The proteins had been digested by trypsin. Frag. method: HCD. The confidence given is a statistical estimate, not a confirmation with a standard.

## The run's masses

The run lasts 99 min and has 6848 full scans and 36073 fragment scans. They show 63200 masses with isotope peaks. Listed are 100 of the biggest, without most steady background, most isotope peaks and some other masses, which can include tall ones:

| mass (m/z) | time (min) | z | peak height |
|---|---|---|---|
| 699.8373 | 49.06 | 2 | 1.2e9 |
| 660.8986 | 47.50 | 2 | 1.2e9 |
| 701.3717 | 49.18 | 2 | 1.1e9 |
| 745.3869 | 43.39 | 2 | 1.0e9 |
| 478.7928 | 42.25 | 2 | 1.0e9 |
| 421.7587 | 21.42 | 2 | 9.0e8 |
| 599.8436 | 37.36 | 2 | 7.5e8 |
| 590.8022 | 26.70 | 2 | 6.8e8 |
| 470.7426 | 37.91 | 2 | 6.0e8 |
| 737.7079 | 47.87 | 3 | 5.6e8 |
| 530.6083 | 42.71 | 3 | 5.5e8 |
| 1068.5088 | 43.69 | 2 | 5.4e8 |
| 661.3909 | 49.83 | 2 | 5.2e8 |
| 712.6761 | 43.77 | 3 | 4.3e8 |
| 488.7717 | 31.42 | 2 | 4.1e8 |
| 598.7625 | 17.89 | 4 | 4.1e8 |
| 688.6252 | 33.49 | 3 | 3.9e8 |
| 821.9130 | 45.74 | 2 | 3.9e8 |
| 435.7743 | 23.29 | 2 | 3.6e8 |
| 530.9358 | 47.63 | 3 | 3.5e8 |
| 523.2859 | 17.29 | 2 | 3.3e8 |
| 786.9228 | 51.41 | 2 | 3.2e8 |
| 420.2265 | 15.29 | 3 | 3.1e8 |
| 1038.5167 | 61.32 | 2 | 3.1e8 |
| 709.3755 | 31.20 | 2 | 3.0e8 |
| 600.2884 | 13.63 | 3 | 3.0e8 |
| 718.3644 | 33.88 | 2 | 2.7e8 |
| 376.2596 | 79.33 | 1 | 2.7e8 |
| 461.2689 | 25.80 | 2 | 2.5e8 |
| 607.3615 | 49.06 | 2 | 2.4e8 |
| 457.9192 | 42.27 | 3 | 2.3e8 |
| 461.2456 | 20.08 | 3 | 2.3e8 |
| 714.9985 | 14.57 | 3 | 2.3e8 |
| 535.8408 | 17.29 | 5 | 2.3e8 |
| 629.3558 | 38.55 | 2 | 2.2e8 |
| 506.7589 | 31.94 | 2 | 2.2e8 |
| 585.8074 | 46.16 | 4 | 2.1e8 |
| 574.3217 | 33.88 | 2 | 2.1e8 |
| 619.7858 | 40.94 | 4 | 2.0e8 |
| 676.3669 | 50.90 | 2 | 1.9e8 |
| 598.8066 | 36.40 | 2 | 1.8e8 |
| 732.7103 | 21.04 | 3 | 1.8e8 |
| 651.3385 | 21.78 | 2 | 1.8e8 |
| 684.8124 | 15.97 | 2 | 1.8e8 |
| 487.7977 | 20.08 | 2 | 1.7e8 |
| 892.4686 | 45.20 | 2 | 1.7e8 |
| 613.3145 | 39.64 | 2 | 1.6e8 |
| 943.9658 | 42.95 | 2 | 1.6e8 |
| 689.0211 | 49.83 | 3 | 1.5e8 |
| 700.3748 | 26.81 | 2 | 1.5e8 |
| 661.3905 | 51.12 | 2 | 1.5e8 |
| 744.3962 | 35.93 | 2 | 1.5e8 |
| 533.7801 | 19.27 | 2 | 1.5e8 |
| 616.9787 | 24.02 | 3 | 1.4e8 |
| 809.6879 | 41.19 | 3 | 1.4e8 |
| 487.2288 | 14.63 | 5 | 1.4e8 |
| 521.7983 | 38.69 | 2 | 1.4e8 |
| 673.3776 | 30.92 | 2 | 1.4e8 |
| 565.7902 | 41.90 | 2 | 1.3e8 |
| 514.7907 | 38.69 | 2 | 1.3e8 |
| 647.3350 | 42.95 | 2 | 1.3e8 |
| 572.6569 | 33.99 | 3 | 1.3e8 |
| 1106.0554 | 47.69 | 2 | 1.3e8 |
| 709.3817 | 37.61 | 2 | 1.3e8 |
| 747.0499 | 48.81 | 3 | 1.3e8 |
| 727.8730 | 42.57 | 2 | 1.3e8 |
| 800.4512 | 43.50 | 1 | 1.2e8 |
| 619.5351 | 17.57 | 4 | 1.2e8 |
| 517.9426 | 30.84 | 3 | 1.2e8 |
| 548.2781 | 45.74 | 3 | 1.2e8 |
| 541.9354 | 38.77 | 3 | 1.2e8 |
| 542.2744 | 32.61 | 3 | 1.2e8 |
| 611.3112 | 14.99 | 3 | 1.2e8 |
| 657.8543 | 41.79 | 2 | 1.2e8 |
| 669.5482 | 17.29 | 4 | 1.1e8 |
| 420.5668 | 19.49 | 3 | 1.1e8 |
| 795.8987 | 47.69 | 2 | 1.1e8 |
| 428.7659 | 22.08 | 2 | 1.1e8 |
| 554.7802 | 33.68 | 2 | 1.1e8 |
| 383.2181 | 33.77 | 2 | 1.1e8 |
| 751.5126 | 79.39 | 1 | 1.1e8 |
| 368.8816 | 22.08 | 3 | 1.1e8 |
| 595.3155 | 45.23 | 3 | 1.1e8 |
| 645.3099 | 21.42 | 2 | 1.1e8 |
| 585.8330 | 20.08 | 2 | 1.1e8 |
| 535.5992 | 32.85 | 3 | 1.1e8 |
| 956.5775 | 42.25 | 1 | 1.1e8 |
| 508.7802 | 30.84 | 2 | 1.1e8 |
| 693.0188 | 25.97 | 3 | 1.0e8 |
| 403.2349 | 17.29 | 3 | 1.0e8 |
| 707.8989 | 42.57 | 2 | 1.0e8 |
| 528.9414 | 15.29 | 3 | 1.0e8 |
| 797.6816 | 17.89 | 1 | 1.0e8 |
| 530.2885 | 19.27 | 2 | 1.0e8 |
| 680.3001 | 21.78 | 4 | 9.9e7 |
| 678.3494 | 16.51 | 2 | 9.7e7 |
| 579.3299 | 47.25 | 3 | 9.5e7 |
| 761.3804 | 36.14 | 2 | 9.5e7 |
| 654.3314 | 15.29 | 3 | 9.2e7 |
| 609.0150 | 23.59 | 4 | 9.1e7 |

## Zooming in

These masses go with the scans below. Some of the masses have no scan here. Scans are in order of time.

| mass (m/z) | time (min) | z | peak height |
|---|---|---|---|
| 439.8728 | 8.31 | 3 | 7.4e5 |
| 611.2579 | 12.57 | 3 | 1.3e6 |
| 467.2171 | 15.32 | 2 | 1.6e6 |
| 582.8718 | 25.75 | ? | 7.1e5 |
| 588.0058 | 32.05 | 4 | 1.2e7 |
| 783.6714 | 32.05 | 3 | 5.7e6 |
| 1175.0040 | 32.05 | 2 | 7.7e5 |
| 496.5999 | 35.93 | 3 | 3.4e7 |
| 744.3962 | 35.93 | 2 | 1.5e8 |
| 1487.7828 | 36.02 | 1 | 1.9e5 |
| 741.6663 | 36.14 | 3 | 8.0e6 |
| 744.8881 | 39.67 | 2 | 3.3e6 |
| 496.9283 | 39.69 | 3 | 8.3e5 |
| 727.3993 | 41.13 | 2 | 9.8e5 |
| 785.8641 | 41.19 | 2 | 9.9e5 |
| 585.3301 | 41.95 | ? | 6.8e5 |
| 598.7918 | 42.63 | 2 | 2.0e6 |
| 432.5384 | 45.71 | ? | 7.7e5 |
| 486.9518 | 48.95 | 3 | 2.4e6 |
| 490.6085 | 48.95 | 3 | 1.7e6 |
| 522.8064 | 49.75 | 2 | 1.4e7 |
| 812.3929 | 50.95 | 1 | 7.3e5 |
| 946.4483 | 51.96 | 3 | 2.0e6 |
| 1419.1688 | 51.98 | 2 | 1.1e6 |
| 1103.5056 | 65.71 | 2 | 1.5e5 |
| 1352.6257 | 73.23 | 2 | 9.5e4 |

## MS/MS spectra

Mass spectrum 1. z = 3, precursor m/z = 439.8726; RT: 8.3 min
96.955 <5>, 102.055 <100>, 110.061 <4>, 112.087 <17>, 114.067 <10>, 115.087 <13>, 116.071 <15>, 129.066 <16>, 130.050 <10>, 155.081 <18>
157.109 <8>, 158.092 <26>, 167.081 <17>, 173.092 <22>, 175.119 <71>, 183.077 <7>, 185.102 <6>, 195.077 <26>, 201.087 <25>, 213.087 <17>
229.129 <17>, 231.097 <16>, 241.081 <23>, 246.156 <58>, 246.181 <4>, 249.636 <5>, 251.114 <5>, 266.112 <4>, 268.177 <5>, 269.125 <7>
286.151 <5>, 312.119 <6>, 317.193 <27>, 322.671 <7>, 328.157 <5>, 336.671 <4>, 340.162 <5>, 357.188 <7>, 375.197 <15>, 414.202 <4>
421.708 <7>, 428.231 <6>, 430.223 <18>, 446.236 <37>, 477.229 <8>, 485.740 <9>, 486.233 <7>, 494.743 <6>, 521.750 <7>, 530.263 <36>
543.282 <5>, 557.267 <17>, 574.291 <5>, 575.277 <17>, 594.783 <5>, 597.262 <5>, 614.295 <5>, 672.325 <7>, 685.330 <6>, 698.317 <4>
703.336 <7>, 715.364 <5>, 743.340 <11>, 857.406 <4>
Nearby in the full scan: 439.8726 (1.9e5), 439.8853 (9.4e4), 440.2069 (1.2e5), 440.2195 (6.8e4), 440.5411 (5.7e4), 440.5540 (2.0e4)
Ranked matches:
- EEAEREQEAAR (high, 99%)
Peak identities: a1+ at 102.055, R-NH3 immonium at 112.087, y1-H2O+ at 157.109, y1-NH3+ at 158.092, EA-CO internal at 173.092, y1+ at 175.119, EA-H2O internal at 183.077, EA internal at 201.087, y2-NH3+ at 229.129, a2+ at 231.097, b2-H2O+ at 241.081, y2+ at 246.156, ER internal at 286.151, b3-H2O+ at 312.119, y3+ at 317.193, AER internal at 357.188, y7-NH3++ at 421.708, y7++ at 430.223, y4+ at 446.236, y8-H2O++ at 485.740, y8-NH3++ at 486.233, y8++ at 494.743, y9-NH3++ at 521.750, y9++ at 530.263, y5-NH3+ at 557.267, y5+ at 574.291, y10++ at 594.783, b5-H2O+ at 597.262, y6-H2O+ at 685.330, y6+ at 703.336

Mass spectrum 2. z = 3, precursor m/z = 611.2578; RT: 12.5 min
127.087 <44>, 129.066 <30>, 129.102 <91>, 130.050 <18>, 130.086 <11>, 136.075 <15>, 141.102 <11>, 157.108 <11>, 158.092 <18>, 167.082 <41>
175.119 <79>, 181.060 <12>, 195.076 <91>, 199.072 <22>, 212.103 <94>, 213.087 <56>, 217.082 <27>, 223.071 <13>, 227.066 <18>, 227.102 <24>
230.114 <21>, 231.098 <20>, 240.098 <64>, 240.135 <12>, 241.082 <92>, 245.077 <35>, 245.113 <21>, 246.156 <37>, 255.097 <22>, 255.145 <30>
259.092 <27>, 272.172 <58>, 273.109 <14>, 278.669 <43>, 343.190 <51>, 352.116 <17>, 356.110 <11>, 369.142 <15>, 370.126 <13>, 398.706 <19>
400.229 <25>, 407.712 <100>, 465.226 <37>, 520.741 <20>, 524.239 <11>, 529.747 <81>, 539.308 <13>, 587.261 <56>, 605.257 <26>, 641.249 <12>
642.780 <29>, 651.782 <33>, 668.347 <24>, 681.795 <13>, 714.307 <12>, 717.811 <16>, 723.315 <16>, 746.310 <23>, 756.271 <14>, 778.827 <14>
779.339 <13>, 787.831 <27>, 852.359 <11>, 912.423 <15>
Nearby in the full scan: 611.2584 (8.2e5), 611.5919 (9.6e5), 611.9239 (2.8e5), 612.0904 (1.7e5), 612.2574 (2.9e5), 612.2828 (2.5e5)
Ranked matches:
- QEEE(me)EDEDEERQPR (fairly high, 85%)
Peak identities: y1-H2O+ at 157.108, y1-NH3+ at 158.092, y1+ at 175.119, ED-CO internal at 217.082, ED-H2O internal at 227.066, a2+ at 230.114, EE-CO internal at 231.098, b2-H2O+ at 240.098, b2-NH3+ at 241.082, ED internal at 245.077, EE(me)-CO internal at 245.113, EE(me)-H2O internal at 255.097, y2-NH3+ at 255.145, EE internal at 259.092, y2+ at 272.172, EE(me) internal at 273.109, y4++ at 278.669, y5++ at 343.190, b3-H2O+ at 369.142, b3-NH3+ at 370.126, y6-H2O++ at 398.706, y3+ at 400.229, y6++ at 407.712, y7++ at 465.226, y8-H2O++ at 520.741, y8++ at 529.747, y4-NH3+ at 539.308, y9++ at 587.261, parent-H2O+++ at 605.257, y10-H2O++ at 642.780, y10++ at 651.782, y5-NH3+ at 668.347, y11-H2O++ at 714.307, y11++ at 723.315, b6-H2O+ at 756.271, y12-H2O++ at 778.827, y12++ at 787.831, y13++ at 852.359, y7-NH3+ at 912.423

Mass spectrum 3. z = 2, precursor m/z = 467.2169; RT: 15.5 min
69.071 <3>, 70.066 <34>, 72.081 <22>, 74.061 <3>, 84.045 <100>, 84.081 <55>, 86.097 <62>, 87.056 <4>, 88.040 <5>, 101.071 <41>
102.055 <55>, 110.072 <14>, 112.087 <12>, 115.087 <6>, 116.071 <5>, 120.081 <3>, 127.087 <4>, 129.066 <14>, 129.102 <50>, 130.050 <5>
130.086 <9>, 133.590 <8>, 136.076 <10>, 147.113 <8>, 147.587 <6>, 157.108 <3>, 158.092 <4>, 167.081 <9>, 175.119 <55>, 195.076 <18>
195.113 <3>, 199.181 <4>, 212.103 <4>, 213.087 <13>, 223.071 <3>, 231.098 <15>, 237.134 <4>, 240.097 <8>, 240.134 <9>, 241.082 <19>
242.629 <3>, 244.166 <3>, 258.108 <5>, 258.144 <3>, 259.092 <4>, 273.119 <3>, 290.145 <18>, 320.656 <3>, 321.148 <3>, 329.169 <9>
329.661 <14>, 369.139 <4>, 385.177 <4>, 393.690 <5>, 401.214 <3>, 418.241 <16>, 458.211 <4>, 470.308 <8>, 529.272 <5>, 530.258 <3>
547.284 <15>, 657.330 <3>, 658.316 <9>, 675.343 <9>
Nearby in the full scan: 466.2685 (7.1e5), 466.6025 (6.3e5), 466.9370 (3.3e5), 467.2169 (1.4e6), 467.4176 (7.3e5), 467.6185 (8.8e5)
Ranked matches:
- EEQEKDR (high, 99%)
Peak identities: E-H2O immonium at 84.045, K-NH3 immonium at 84.081, D immonium at 88.040, Q immonium at 101.071, a1+ at 102.055, R-NH3 immonium at 112.087, y1-H2O+ at 157.108, y1-NH3+ at 158.092, y1+ at 175.119, a2+ at 231.098, b2-H2O+ at 241.082, b2+ at 259.092, y2-NH3+ at 273.119, y2+ at 290.145, y5-H2O++ at 329.169, y5-NH3++ at 329.661, b3-H2O+ at 369.139, y6-H2O++ at 393.690, y3-NH3+ at 401.214, y3+ at 418.241, parent-H2O++ at 458.211, y4-H2O+ at 529.272, y4-NH3+ at 530.258, y4+ at 547.284, y5-H2O+ at 657.330, y5-NH3+ at 658.316, y5+ at 675.343

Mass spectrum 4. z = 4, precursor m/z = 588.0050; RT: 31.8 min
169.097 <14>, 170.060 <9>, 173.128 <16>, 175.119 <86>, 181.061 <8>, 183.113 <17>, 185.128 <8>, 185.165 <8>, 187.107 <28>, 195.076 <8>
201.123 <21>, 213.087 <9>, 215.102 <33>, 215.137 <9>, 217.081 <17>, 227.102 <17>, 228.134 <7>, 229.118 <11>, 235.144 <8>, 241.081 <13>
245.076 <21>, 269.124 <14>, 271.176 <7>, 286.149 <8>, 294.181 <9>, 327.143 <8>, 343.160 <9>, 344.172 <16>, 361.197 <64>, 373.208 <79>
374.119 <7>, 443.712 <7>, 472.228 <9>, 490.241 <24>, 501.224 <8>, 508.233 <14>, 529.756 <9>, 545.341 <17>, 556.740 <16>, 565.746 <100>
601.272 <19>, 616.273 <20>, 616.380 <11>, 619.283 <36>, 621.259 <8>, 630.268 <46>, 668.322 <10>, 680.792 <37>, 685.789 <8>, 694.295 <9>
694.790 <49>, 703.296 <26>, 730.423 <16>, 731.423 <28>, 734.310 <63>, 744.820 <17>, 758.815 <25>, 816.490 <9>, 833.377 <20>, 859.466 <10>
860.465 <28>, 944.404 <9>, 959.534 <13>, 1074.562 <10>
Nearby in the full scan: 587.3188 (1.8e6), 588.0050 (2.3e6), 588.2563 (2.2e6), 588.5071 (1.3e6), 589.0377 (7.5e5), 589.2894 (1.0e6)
Ranked matches:
- ERWEREEDEEQVDEEWR (high, 99%)
Peak identities: y1+ at 175.119, ED-CO internal at 217.081, QV internal at 228.134, ED internal at 245.076, b2-NH3+ at 269.124, b2+ at 286.149, QVD internal at 343.160, y2-NH3+ at 344.172, y2+ at 361.197, EED internal at 374.119, b6++ at 443.712, b3+ at 472.228, y3+ at 490.241, b7++ at 508.233, b8-H2O++ at 556.740, b8++ at 565.746, b4+ at 601.272, y4+ at 619.283, b9-H2O++ at 621.259, b9++ at 630.268, b10-H2O++ at 685.789, b10++ at 694.790, y5+ at 734.310, b11++ at 758.815, y6+ at 833.377, y7-NH3+ at 944.404
Further peaks fit a co-eluting peptide: VDVENAASVIR (2+, m/z 586.82): b2+ at 215.102, y5+ at 545.341, y6+ at 616.380, y7+ at 730.423, y8+ at 859.466

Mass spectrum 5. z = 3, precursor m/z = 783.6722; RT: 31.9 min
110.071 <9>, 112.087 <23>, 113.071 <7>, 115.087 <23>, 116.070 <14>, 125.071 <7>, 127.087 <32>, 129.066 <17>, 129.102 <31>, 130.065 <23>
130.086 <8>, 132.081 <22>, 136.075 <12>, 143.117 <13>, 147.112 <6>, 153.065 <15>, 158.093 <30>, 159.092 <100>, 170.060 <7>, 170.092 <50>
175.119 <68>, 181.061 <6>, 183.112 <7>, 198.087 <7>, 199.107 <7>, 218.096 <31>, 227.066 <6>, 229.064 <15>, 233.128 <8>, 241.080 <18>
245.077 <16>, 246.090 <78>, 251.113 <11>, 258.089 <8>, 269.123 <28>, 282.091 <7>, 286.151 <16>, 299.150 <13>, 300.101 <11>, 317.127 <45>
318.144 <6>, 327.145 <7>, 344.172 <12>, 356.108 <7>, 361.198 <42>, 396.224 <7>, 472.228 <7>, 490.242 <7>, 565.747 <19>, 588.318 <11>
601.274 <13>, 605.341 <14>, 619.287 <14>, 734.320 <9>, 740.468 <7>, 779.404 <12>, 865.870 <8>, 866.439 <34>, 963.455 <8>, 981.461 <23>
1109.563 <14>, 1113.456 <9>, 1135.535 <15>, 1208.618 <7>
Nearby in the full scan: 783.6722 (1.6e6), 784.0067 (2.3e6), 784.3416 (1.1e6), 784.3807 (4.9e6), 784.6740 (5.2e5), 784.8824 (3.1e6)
The same neutral mass as scan 4, at another charge and at about the same time. Recurring here: scan 4's b3+, b4+, b8++, y1+, y2+, y3+, y4+ and y5+.
Ranked matches:
- ERWEREEDEEQVDEEWR (high, 99%)
Peak identities: R-NH3 immonium at 112.087, y1-NH3+ at 158.093, W immonium at 159.092, y1+ at 175.119, b2-NH3+ at 269.123, b2+ at 286.151, y2-NH3+ at 344.172, y2+ at 361.198, b3+ at 472.228, y3+ at 490.242, b8++ at 565.747, b4+ at 601.274, y4+ at 619.287, y5+ at 734.320, b13++ at 865.870, b8-NH3+ at 1113.456

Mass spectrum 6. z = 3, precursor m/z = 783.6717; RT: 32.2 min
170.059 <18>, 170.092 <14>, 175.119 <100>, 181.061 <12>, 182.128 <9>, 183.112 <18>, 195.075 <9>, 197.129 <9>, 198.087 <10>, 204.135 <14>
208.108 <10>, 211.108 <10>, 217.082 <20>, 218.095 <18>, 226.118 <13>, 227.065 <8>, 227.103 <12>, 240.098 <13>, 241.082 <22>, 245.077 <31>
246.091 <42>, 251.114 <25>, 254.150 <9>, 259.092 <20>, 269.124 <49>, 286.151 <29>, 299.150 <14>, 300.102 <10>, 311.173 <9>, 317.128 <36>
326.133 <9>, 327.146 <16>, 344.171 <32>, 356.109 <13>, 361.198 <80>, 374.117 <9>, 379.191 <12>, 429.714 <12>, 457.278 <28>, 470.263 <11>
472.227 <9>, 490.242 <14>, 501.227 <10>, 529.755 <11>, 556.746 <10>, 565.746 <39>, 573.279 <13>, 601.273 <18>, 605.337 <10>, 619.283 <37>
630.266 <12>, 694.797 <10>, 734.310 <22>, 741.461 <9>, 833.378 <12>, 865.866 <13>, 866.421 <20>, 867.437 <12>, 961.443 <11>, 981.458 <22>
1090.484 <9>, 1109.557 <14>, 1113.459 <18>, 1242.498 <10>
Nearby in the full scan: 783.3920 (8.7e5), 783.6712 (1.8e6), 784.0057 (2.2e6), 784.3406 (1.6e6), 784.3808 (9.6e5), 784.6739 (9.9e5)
The same precursor as scan 5 and at about the same time. The peaks in common include scan 5's b4+, b8++, b13++, y1+, y2+, y3+, y4+ and y5+.
Ranked matches:
- ERWEREEDEEQVDEEWR (high, 99%)
Peak identities: y1+ at 175.119, ED-CO internal at 217.082, ED-H2O internal at 227.065, EE-H2O internal at 241.082, ED internal at 245.077, EE internal at 259.092, b2-NH3+ at 269.124, b2+ at 286.151, y2-NH3+ at 344.171, EED-H2O internal at 356.109, y2+ at 361.198, EED internal at 374.117, b5++ at 379.191, b3+ at 472.227, y3+ at 490.242, b8-H2O++ at 556.746, b8++ at 565.746, a4+ at 573.279, b4+ at 601.273, y4+ at 619.283, b9++ at 630.266, b10++ at 694.797, y5+ at 734.310, y6+ at 833.378, b13++ at 865.866, y7+ at 961.443, y8+ at 1090.484, b8-NH3+ at 1113.459, b9-NH3+ at 1242.498

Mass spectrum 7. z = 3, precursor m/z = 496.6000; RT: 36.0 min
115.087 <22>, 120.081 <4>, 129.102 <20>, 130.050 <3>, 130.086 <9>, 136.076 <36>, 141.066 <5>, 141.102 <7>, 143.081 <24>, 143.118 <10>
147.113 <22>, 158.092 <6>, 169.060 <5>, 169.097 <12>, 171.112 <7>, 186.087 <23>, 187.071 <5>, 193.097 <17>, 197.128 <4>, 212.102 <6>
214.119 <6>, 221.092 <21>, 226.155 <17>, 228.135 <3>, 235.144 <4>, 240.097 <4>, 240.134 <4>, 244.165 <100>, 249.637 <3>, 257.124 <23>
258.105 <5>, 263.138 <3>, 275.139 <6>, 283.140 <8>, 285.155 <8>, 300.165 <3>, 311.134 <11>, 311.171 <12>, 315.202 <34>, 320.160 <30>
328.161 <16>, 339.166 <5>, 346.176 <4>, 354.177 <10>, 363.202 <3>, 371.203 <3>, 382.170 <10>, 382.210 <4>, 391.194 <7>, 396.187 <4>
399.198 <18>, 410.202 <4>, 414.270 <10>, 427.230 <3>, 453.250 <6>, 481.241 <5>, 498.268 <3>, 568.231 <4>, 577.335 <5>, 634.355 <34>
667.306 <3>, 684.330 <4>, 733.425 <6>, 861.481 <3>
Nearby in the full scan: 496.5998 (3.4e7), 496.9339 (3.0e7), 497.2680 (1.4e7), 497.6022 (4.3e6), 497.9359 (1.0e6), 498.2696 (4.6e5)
Ranked matches:
- AAANAVEGAVGYVAPK (high, 99%)
Peak identities: a2+ at 115.087, y1-H2O+ at 129.102, y1-NH3+ at 130.086, Y immonium at 136.076, AP-CO internal at 141.102, b2+ at 143.081, AV-CO internal at 143.118, y1+ at 147.113, AN-CO internal at 158.092, EG-H2O internal at 169.060, AP internal at 169.097, AV internal at 171.112, AN internal at 186.087, EG internal at 187.071, GY-CO internal at 193.097, b3+ at 214.119, GY internal at 221.092, y2-H2O+ at 226.155, GAV internal at 228.135, YV-CO internal at 235.144, y2+ at 244.165, AAN internal at 257.124, YV internal at 263.138, NAV internal at 285.155, a4+ at 300.165, b4-NH3+ at 311.134, y3+ at 315.202, VGY internal at 320.160, b4+ at 328.161, a5+ at 371.203, b5-NH3+ at 382.170, AVGY internal at 391.194, b5+ at 399.198, y4+ at 414.270, b6-NH3+ at 481.241, b6+ at 498.268, y5+ at 577.335, y6+ at 634.355, b8-NH3+ at 667.306, b8+ at 684.330, y7+ at 733.425, y9+ at 861.481

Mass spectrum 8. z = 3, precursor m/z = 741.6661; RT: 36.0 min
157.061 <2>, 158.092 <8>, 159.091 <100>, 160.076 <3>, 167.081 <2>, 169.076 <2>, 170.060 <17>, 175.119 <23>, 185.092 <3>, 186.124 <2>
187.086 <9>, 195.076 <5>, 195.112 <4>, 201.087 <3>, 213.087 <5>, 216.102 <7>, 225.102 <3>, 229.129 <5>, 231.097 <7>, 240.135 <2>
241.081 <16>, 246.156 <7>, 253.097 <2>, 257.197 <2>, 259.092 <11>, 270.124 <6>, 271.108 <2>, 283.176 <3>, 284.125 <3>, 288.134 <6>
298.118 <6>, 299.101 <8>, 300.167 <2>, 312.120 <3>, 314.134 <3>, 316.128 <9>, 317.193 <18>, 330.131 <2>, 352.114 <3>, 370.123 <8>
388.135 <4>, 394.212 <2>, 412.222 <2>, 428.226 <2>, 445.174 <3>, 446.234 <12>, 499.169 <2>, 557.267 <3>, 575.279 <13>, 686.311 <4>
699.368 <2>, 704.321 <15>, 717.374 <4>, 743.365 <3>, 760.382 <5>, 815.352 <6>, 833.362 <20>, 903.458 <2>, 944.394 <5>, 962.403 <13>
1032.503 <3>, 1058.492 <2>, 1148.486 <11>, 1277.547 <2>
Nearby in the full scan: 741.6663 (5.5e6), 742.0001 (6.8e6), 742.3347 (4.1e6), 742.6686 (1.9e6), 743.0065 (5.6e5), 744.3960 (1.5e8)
Ranked matches: not identified

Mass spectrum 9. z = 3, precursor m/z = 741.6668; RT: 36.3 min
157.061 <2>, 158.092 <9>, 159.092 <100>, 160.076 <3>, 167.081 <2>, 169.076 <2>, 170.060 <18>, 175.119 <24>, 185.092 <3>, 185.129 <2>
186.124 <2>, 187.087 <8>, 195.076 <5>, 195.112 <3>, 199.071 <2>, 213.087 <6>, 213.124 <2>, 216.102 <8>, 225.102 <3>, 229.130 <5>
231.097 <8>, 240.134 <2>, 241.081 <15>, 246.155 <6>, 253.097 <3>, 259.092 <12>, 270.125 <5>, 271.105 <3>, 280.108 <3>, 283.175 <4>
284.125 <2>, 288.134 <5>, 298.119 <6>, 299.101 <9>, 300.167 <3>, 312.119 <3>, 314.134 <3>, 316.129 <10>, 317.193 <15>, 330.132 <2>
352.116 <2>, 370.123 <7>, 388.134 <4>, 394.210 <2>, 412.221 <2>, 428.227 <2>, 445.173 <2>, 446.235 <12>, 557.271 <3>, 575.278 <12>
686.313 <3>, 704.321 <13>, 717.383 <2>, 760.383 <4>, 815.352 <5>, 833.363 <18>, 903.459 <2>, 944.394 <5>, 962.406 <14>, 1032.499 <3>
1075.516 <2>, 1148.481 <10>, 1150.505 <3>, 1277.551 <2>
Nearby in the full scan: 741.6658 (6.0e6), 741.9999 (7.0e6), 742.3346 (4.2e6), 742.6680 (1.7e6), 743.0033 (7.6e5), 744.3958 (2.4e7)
Ranked matches:
- KK(carb)ETTEWEWEEEEEAAR (low, 60%)
- (carb)-KKETTEWEWEEEEEAAR (very low, 20%)
- K(carb)KETTEWEWEEEEEAAR (very low, 10%)
Same sequence; the site is what is uncertain.
Peak identities for the first candidate: y1-NH3+ at 158.092, W immonium at 159.092, y1+ at 175.119, ET-H2O internal at 213.087, y2-NH3+ at 229.130, ET internal at 231.097, EE-H2O internal at 241.081, y2+ at 246.155, EE internal at 259.092, b2-NH3+ at 283.175, EW-CO internal at 288.134, EW-H2O internal at 298.119, y3-NH3+ at 300.167, EEA-H2O internal at 312.119, EW internal at 316.129, y3+ at 317.193, EEA internal at 330.132, EEE-H2O internal at 370.123, EEE internal at 388.134, b3-NH3+ at 412.221, y4-H2O+ at 428.227, EWE internal at 445.173, y4+ at 446.235, y5-H2O+ at 557.271, y5+ at 575.278, y6-H2O+ at 686.313, y6+ at 704.321, b6+ at 760.383, y7-H2O+ at 815.352, y7+ at 833.363, y8-H2O+ at 944.394, y8+ at 962.406, y9+ at 1148.481

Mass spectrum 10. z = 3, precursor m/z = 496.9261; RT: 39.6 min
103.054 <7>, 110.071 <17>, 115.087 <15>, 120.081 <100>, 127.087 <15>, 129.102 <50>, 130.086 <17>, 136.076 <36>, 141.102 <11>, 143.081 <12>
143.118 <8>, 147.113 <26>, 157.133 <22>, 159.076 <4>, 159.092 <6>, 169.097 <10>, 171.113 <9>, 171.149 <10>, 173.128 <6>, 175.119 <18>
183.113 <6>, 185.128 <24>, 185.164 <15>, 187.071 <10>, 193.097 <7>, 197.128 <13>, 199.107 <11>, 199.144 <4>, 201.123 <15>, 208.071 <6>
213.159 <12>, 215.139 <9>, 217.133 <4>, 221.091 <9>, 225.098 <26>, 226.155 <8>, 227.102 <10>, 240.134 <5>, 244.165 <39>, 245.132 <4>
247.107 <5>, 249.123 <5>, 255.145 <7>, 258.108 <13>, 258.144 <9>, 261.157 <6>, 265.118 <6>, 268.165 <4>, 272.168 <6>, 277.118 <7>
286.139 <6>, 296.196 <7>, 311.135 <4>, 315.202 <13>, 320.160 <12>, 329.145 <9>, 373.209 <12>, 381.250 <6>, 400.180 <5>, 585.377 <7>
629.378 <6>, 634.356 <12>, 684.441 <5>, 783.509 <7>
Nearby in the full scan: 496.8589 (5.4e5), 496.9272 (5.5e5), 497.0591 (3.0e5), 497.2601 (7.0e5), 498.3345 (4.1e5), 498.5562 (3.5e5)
Compared with scan 7, this peptide measures about 0.98 Da heavier. Recurring here: that scan's b2+, y1+, y2+, y3+ and y6+. Moved by the same mass: that scan's b4+ to 329.145, b5+ to 400.180.
Ranked matches:
- AAAN(deam)AVEGAVGYVAPK (fairly high, 85%)
Peak identities: a2+ at 115.087, y1-H2O+ at 129.102, y1-NH3+ at 130.086, Y immonium at 136.076, b2+ at 143.081, y1+ at 147.113, y2-H2O+ at 226.155, y2+ at 244.165, AAN(deam) internal at 258.108, VAP internal at 268.165, N(deam)AV internal at 286.139, b4-H2O+ at 311.135, y3+ at 315.202, VGY internal at 320.160, b4+ at 329.145, b5+ at 400.180, y6+ at 634.356

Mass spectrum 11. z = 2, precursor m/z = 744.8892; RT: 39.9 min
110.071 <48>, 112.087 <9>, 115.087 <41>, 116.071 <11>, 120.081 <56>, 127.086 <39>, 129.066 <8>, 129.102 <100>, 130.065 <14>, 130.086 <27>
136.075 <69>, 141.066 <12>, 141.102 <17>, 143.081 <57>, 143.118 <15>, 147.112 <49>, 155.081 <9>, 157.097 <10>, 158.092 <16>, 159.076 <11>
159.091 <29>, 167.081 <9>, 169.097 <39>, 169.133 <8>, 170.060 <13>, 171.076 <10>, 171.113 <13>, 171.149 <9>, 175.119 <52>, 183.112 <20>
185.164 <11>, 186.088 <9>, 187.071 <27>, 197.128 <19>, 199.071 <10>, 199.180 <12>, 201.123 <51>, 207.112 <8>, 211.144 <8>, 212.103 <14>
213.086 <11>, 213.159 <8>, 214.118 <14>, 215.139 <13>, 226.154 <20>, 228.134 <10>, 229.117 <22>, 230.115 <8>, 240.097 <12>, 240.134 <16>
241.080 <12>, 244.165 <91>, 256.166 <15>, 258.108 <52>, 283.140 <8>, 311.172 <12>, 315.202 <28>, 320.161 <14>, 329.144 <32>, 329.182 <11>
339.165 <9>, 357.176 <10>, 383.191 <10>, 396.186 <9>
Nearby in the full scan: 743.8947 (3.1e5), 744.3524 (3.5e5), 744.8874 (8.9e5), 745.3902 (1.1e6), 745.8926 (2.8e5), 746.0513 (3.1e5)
Ranked matches:
- AAAN(deam)AVEGAVGYVAPK (low, 40%)
Peak identities: a2+ at 115.087, y1-H2O+ at 129.102, y1-NH3+ at 130.086, Y immonium at 136.075, b2+ at 143.081, y1+ at 147.112, b3+ at 214.118, y2-H2O+ at 226.154, GAV internal at 228.134, y2+ at 244.165, AAN(deam) internal at 258.108, y3+ at 315.202, VGY internal at 320.161, b4+ at 329.144, AN(deam)AV internal at 357.176

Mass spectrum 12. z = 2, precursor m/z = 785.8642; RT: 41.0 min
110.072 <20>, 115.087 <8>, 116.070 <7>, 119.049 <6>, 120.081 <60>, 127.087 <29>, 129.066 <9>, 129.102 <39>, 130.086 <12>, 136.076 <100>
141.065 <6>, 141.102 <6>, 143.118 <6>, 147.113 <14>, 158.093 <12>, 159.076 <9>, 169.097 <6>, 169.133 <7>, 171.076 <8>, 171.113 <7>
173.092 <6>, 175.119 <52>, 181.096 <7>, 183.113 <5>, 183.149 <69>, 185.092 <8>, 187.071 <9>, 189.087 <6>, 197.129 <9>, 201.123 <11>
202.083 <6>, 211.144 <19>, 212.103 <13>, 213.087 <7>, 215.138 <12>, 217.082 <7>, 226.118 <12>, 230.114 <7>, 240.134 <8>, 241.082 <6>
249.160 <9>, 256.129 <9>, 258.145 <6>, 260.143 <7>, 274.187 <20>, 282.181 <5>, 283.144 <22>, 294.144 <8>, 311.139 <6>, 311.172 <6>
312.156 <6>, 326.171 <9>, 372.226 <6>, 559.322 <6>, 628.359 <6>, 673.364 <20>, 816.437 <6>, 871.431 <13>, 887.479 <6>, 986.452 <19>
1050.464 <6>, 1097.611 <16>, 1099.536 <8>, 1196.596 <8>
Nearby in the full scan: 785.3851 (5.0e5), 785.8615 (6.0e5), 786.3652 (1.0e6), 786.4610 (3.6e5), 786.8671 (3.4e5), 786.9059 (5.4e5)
Ranked matches:
- FYPIDM(ox)DNGVEVR (high, 99%)
Peak identities: F immonium at 120.081, Y immonium at 136.076, y1-NH3+ at 158.093, y1+ at 175.119, y2+ at 274.187, a2+ at 283.144, b2+ at 311.139, PID internal at 326.171, y5+ at 559.322, y6+ at 673.364, y8-CH4SO+ at 871.431, y9-CH4SO+ at 986.452, y9+ at 1050.464, y10-CH4SO+ at 1099.536, y11-CH4SO+ at 1196.596

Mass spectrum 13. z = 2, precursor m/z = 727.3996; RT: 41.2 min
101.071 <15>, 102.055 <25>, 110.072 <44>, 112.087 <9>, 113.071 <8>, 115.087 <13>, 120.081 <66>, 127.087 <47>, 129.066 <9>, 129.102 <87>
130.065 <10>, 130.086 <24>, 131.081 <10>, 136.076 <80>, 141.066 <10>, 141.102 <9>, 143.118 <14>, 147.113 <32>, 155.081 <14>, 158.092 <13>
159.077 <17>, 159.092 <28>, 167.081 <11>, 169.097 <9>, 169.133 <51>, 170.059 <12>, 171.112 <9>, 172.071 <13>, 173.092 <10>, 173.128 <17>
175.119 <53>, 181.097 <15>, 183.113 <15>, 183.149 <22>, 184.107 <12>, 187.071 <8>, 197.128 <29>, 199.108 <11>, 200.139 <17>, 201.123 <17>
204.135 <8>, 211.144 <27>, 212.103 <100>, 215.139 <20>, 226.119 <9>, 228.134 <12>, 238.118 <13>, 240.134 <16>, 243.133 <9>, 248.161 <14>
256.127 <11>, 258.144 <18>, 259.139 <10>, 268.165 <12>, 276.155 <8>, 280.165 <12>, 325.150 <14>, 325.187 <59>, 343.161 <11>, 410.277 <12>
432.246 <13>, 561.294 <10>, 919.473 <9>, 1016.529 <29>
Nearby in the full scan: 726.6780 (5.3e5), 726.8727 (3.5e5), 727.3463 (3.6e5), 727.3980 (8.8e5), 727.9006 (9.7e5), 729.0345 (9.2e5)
Ranked matches:
- LPNLPGTSIEGVEK (high, 99%)
Peak identities: E immonium at 102.055, y1-H2O+ at 129.102, y1-NH3+ at 130.086, y1+ at 147.113, a2+ at 183.149, b2+ at 211.144, y2-H2O+ at 258.144, y2+ at 276.155, b3+ at 325.187, y4+ at 432.246, y5+ at 561.294, y9+ at 919.473, y10+ at 1016.529

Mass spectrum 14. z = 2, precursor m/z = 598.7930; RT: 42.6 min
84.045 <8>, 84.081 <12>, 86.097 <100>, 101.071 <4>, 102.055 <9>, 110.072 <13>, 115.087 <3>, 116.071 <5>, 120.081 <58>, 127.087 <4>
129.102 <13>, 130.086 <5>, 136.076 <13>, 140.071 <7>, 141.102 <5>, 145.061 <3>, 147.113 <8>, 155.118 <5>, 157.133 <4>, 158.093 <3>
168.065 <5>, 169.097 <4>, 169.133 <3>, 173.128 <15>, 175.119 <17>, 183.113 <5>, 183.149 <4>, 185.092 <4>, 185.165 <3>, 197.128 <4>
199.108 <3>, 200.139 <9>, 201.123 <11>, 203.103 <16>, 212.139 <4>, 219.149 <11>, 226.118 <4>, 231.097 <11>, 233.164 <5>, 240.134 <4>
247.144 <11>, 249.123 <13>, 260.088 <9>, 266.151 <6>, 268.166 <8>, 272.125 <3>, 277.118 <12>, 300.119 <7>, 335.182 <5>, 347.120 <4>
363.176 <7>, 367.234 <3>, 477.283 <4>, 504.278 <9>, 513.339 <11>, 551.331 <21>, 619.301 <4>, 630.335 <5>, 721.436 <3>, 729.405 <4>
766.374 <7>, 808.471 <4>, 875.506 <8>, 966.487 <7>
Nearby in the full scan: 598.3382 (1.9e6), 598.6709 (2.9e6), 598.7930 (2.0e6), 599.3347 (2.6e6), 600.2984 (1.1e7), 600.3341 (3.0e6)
Ranked matches:
- TESIFDLSER (high, 99%)
Peak identities: E-H2O immonium at 84.045, L/I immonium at 86.097, E immonium at 102.055, F immonium at 120.081, y1-NH3+ at 158.093, y1+ at 175.119, a2+ at 203.103, b2+ at 231.097, b3-H2O+ at 300.119, y4+ at 504.278, y5+ at 619.301, y6+ at 766.374, y8+ at 966.487

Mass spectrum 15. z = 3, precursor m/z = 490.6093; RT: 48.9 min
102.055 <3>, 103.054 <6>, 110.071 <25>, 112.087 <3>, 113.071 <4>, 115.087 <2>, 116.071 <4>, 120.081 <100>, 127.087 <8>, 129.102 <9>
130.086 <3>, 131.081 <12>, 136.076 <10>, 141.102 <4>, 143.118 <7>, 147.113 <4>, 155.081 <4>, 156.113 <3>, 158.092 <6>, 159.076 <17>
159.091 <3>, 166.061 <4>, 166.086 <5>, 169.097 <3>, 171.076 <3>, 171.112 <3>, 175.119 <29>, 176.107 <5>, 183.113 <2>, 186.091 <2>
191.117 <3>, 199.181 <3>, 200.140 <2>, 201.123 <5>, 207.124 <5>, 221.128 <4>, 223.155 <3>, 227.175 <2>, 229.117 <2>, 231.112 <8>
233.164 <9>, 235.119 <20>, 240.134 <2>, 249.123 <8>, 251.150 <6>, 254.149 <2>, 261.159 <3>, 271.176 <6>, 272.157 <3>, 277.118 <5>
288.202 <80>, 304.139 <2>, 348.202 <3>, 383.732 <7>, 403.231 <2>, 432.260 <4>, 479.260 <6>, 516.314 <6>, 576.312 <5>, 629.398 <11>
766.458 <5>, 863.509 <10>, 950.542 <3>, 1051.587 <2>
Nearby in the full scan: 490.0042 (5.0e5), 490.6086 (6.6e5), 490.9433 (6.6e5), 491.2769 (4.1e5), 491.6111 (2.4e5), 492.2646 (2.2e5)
Ranked matches:
- TGLFTSPHLIDIR (high, 99%)
Peak identities: H immonium at 110.071, R-NH3 immonium at 112.087, F immonium at 120.081, a2+ at 131.081, GL-CO internal at 143.118, y1-NH3+ at 158.092, b2+ at 159.076, GL internal at 171.112, y1+ at 175.119, LI-CO internal at 199.181, ID-CO internal at 201.123, PH-CO internal at 207.124, FT-CO internal at 221.128, HL-CO internal at 223.155, LI internal at 227.175, ID internal at 229.117, FT-H2O internal at 231.112, LF-CO internal at 233.164, PH internal at 235.119, FT internal at 249.123, HL internal at 251.150, b3-H2O+ at 254.149, LF internal at 261.159, y2-NH3+ at 271.176, b3+ at 272.157, y2+ at 288.202, PHL internal at 348.202, y6++ at 383.732, y3+ at 403.231, y7++ at 432.260, HLID internal at 479.260, y4+ at 516.314, PHLID internal at 576.312, y5+ at 629.398, y6+ at 766.458, y7+ at 863.509, y8+ at 950.542, y9+ at 1051.587

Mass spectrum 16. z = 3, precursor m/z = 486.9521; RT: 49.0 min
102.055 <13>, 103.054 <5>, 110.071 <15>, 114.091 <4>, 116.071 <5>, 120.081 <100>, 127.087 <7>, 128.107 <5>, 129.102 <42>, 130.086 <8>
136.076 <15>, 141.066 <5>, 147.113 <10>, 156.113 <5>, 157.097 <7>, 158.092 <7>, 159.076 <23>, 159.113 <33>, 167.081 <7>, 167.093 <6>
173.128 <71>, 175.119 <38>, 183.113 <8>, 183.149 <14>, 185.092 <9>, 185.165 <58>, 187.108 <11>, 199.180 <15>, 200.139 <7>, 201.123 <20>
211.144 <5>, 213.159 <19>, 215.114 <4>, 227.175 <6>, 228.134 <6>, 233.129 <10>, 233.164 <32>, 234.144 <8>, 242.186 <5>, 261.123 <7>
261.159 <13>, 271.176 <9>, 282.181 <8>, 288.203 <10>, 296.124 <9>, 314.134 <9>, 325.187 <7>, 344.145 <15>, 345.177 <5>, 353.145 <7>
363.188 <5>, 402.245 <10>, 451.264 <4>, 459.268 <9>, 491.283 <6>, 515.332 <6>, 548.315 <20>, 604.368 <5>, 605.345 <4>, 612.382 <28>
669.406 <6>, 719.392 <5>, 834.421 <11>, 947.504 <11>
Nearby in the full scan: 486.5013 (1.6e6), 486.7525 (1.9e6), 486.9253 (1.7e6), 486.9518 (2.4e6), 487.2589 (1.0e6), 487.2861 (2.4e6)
Ranked matches:
- VLLSVLDDLKESK (high, 99%)
Peak identities: E immonium at 102.055, y1-H2O+ at 129.102, y1-NH3+ at 130.086, y1+ at 147.113, a2+ at 185.165, b2+ at 213.159, y2+ at 234.144, y3-H2O+ at 345.177, y3+ at 363.188, y4+ at 491.283, y5+ at 604.368, y6+ at 719.392, y7+ at 834.421, y8+ at 947.504

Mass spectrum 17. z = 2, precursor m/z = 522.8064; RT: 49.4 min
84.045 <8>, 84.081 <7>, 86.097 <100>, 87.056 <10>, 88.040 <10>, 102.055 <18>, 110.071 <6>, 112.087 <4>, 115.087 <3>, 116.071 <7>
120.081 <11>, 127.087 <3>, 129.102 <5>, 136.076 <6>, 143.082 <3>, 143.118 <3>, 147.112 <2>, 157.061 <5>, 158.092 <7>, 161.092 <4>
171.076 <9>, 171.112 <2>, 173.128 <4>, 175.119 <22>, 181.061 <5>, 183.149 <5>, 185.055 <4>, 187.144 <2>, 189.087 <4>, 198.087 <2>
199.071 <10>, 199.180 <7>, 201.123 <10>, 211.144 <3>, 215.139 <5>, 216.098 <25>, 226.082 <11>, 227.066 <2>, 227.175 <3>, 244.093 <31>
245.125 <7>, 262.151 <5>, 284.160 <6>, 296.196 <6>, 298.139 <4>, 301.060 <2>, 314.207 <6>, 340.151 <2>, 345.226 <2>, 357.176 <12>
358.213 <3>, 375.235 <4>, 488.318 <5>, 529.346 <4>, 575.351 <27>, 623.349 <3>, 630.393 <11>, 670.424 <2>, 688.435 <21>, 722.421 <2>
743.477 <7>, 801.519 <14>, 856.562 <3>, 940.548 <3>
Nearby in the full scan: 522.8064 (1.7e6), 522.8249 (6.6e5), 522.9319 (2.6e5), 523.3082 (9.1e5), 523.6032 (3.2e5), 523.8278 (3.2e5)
Ranked matches:
- NELISLLSR (fairly high, 90%)
- NEILSLLSR (very low, 5%)
Mass alone cannot separate the I and L versions.
Peak identities for the first candidate: E-H2O immonium at 84.045, L/I immonium at 86.097, a1+ at 87.056, E immonium at 102.055, R-NH3 immonium at 112.087, y1-NH3+ at 158.092, IS-CO internal at 173.128, y1+ at 175.119, LI-CO internal at 199.180, IS internal at 201.123, a2+ at 216.098, b2-H2O+ at 226.082, b2-NH3+ at 227.066, LI internal at 227.175, b2+ at 244.093, y2-NH3+ at 245.125, y2+ at 262.151, LIS-H2O internal at 296.196, LIS internal at 314.207, b3-NH3+ at 340.151, b3+ at 357.176, y3+ at 375.235, y4+ at 488.318, y5+ at 575.351, y6-H2O+ at 670.424, y6+ at 688.435, y7+ at 801.519

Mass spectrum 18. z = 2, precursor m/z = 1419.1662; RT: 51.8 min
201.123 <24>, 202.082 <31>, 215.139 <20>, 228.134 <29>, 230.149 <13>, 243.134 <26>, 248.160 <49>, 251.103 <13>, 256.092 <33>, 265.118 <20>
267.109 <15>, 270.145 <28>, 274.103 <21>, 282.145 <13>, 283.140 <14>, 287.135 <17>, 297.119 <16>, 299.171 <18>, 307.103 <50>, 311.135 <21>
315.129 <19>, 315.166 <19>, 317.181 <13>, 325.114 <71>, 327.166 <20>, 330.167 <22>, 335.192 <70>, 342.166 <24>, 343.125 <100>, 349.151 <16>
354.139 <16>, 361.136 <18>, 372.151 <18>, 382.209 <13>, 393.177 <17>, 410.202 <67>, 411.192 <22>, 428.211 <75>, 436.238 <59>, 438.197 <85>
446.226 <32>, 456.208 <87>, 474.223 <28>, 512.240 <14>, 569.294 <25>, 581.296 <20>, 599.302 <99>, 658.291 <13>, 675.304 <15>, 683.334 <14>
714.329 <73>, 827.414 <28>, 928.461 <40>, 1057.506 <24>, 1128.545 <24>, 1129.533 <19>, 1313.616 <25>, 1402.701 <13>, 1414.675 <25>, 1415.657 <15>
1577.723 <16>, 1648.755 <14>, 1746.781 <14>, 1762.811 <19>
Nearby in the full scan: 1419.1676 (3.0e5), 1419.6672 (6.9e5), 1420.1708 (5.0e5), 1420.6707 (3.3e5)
Ranked matches:
- EGSSIINSTSVNAYTGQAETLDYTSTK (high, 99%)
Peak identities: SI internal at 201.123, NS internal at 202.082, TL internal at 215.139, IN internal at 228.134, y2-H2O+ at 230.149, y2+ at 248.160, b3-H2O+ at 256.092, YT internal at 265.118, b3+ at 274.103, TGQ internal at 287.135, INS internal at 315.166, y3-H2O+ at 317.181, TLD internal at 330.167, y3+ at 335.192, b4-H2O+ at 343.125, NAY internal at 349.151, b4+ at 361.136, AYTG internal at 393.177, y4+ at 436.238, a5+ at 446.226, b5-H2O+ at 456.208, b5+ at 474.223, b6-H2O+ at 569.294, y5-H2O+ at 581.296, y5+ at 599.302, b7-H2O+ at 683.334, y6+ at 714.329, y7+ at 827.414, y8+ at 928.461, y9+ at 1057.506, y10+ at 1128.545, y12+ at 1313.616, y13+ at 1414.675, y14+ at 1577.723, y15+ at 1648.755, y16+ at 1762.811

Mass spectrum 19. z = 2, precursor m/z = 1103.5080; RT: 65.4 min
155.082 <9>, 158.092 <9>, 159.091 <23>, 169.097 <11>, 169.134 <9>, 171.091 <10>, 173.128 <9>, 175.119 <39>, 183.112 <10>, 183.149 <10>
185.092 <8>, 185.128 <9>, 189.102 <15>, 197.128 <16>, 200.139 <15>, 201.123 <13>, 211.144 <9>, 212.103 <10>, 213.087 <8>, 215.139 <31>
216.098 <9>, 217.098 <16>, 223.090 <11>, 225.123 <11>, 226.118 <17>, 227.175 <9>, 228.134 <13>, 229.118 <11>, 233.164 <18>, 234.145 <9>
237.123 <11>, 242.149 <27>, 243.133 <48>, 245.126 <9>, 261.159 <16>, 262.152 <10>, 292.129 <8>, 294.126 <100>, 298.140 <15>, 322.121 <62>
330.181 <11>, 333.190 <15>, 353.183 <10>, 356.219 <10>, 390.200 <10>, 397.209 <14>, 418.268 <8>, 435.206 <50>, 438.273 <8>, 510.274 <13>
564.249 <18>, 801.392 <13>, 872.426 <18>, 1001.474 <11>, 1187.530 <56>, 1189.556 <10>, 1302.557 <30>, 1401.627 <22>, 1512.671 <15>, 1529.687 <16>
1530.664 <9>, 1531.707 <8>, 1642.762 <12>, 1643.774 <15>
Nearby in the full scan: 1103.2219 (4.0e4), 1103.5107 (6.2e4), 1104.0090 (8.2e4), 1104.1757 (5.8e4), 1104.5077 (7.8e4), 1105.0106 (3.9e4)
Ranked matches:
- C(pam)FLELQVDGEEAYQTFSR (medium, 75%)
Peak identities: y1-NH3+ at 158.092, y1+ at 175.119, QV-CO internal at 200.139, LE-CO internal at 215.139, LE-H2O internal at 225.123, QV internal at 228.134, FL-CO internal at 233.164, LQ internal at 242.149, LE internal at 243.133, y2-NH3+ at 245.126, FL internal at 261.159, y2+ at 262.152, YQ internal at 292.129, a2+ at 294.126, b2+ at 322.121, LEL internal at 356.219, FLE internal at 390.200, b3+ at 435.206, b4+ at 564.249, y6+ at 801.392, y7+ at 872.426, y8+ at 1001.474, y10+ at 1187.530, y11+ at 1302.557, y12+ at 1401.627, y13-NH3+ at 1512.671, y13+ at 1529.687, y14+ at 1642.762, y14+ 13C at 1643.774

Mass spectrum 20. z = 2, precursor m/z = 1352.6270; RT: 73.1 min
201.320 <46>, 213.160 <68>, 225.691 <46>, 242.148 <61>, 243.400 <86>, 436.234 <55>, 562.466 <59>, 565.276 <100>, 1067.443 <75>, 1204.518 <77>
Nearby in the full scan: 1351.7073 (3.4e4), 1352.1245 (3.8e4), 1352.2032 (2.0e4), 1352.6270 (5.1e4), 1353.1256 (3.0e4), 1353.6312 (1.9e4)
Ranked matches:
- LQSDLTDDDLFFLLANDSDEFNR at M+1 (low, 60%)
Peak identities: b2+ at 242.148, y3+ at 436.234, y4+ at 565.276, y9+ at 1067.443

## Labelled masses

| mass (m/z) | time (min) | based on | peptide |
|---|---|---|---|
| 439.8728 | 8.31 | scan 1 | EEAEREQEAAR |
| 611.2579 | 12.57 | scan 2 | QEEE(me)EDEDEERQPR |
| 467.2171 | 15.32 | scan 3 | EEQEKDR |
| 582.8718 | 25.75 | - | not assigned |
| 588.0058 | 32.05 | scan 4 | ERWEREEDEEQVDEEWR |
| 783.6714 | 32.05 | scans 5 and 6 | ERWEREEDEEQVDEEWR |
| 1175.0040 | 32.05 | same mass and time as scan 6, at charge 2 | ERWEREEDEEQVDEEWR |
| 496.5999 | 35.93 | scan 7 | AAANAVEGAVGYVAPK |
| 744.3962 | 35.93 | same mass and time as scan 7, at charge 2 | AAANAVEGAVGYVAPK |
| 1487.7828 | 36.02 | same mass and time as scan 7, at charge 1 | AAANAVEGAVGYVAPK |
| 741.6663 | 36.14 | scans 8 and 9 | KK(carb)ETTEWEWEEEEEAAR (site uncertain) |
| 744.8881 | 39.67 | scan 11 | AAAN(deam)AVEGAVGYVAPK (only a guess) |
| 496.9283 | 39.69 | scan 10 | AAAN(deam)AVEGAVGYVAPK |
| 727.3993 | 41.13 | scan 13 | LPNLPGTSIEGVEK |
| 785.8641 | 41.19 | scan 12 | FYPIDM(ox)DNGVEVR |
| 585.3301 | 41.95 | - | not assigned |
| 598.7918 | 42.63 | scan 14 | TESIFDLSER |
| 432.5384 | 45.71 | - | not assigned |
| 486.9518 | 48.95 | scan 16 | VLLSVLDDLKESK |
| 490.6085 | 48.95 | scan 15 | TGLFTSPHLIDIR |
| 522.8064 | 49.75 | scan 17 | NELISLLSR |
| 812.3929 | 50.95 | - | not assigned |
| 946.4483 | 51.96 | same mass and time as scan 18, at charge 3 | EGSSIINSTSVNAYTGQAETLDYTSTK |
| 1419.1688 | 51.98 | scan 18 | EGSSIINSTSVNAYTGQAETLDYTSTK |
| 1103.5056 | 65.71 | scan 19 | C(pam)FLELQVDGEEAYQTFSR (uncertain) |
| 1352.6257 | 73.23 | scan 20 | LQSDLTDDDLFFLLANDSDEFNR at M+1 (uncertain) |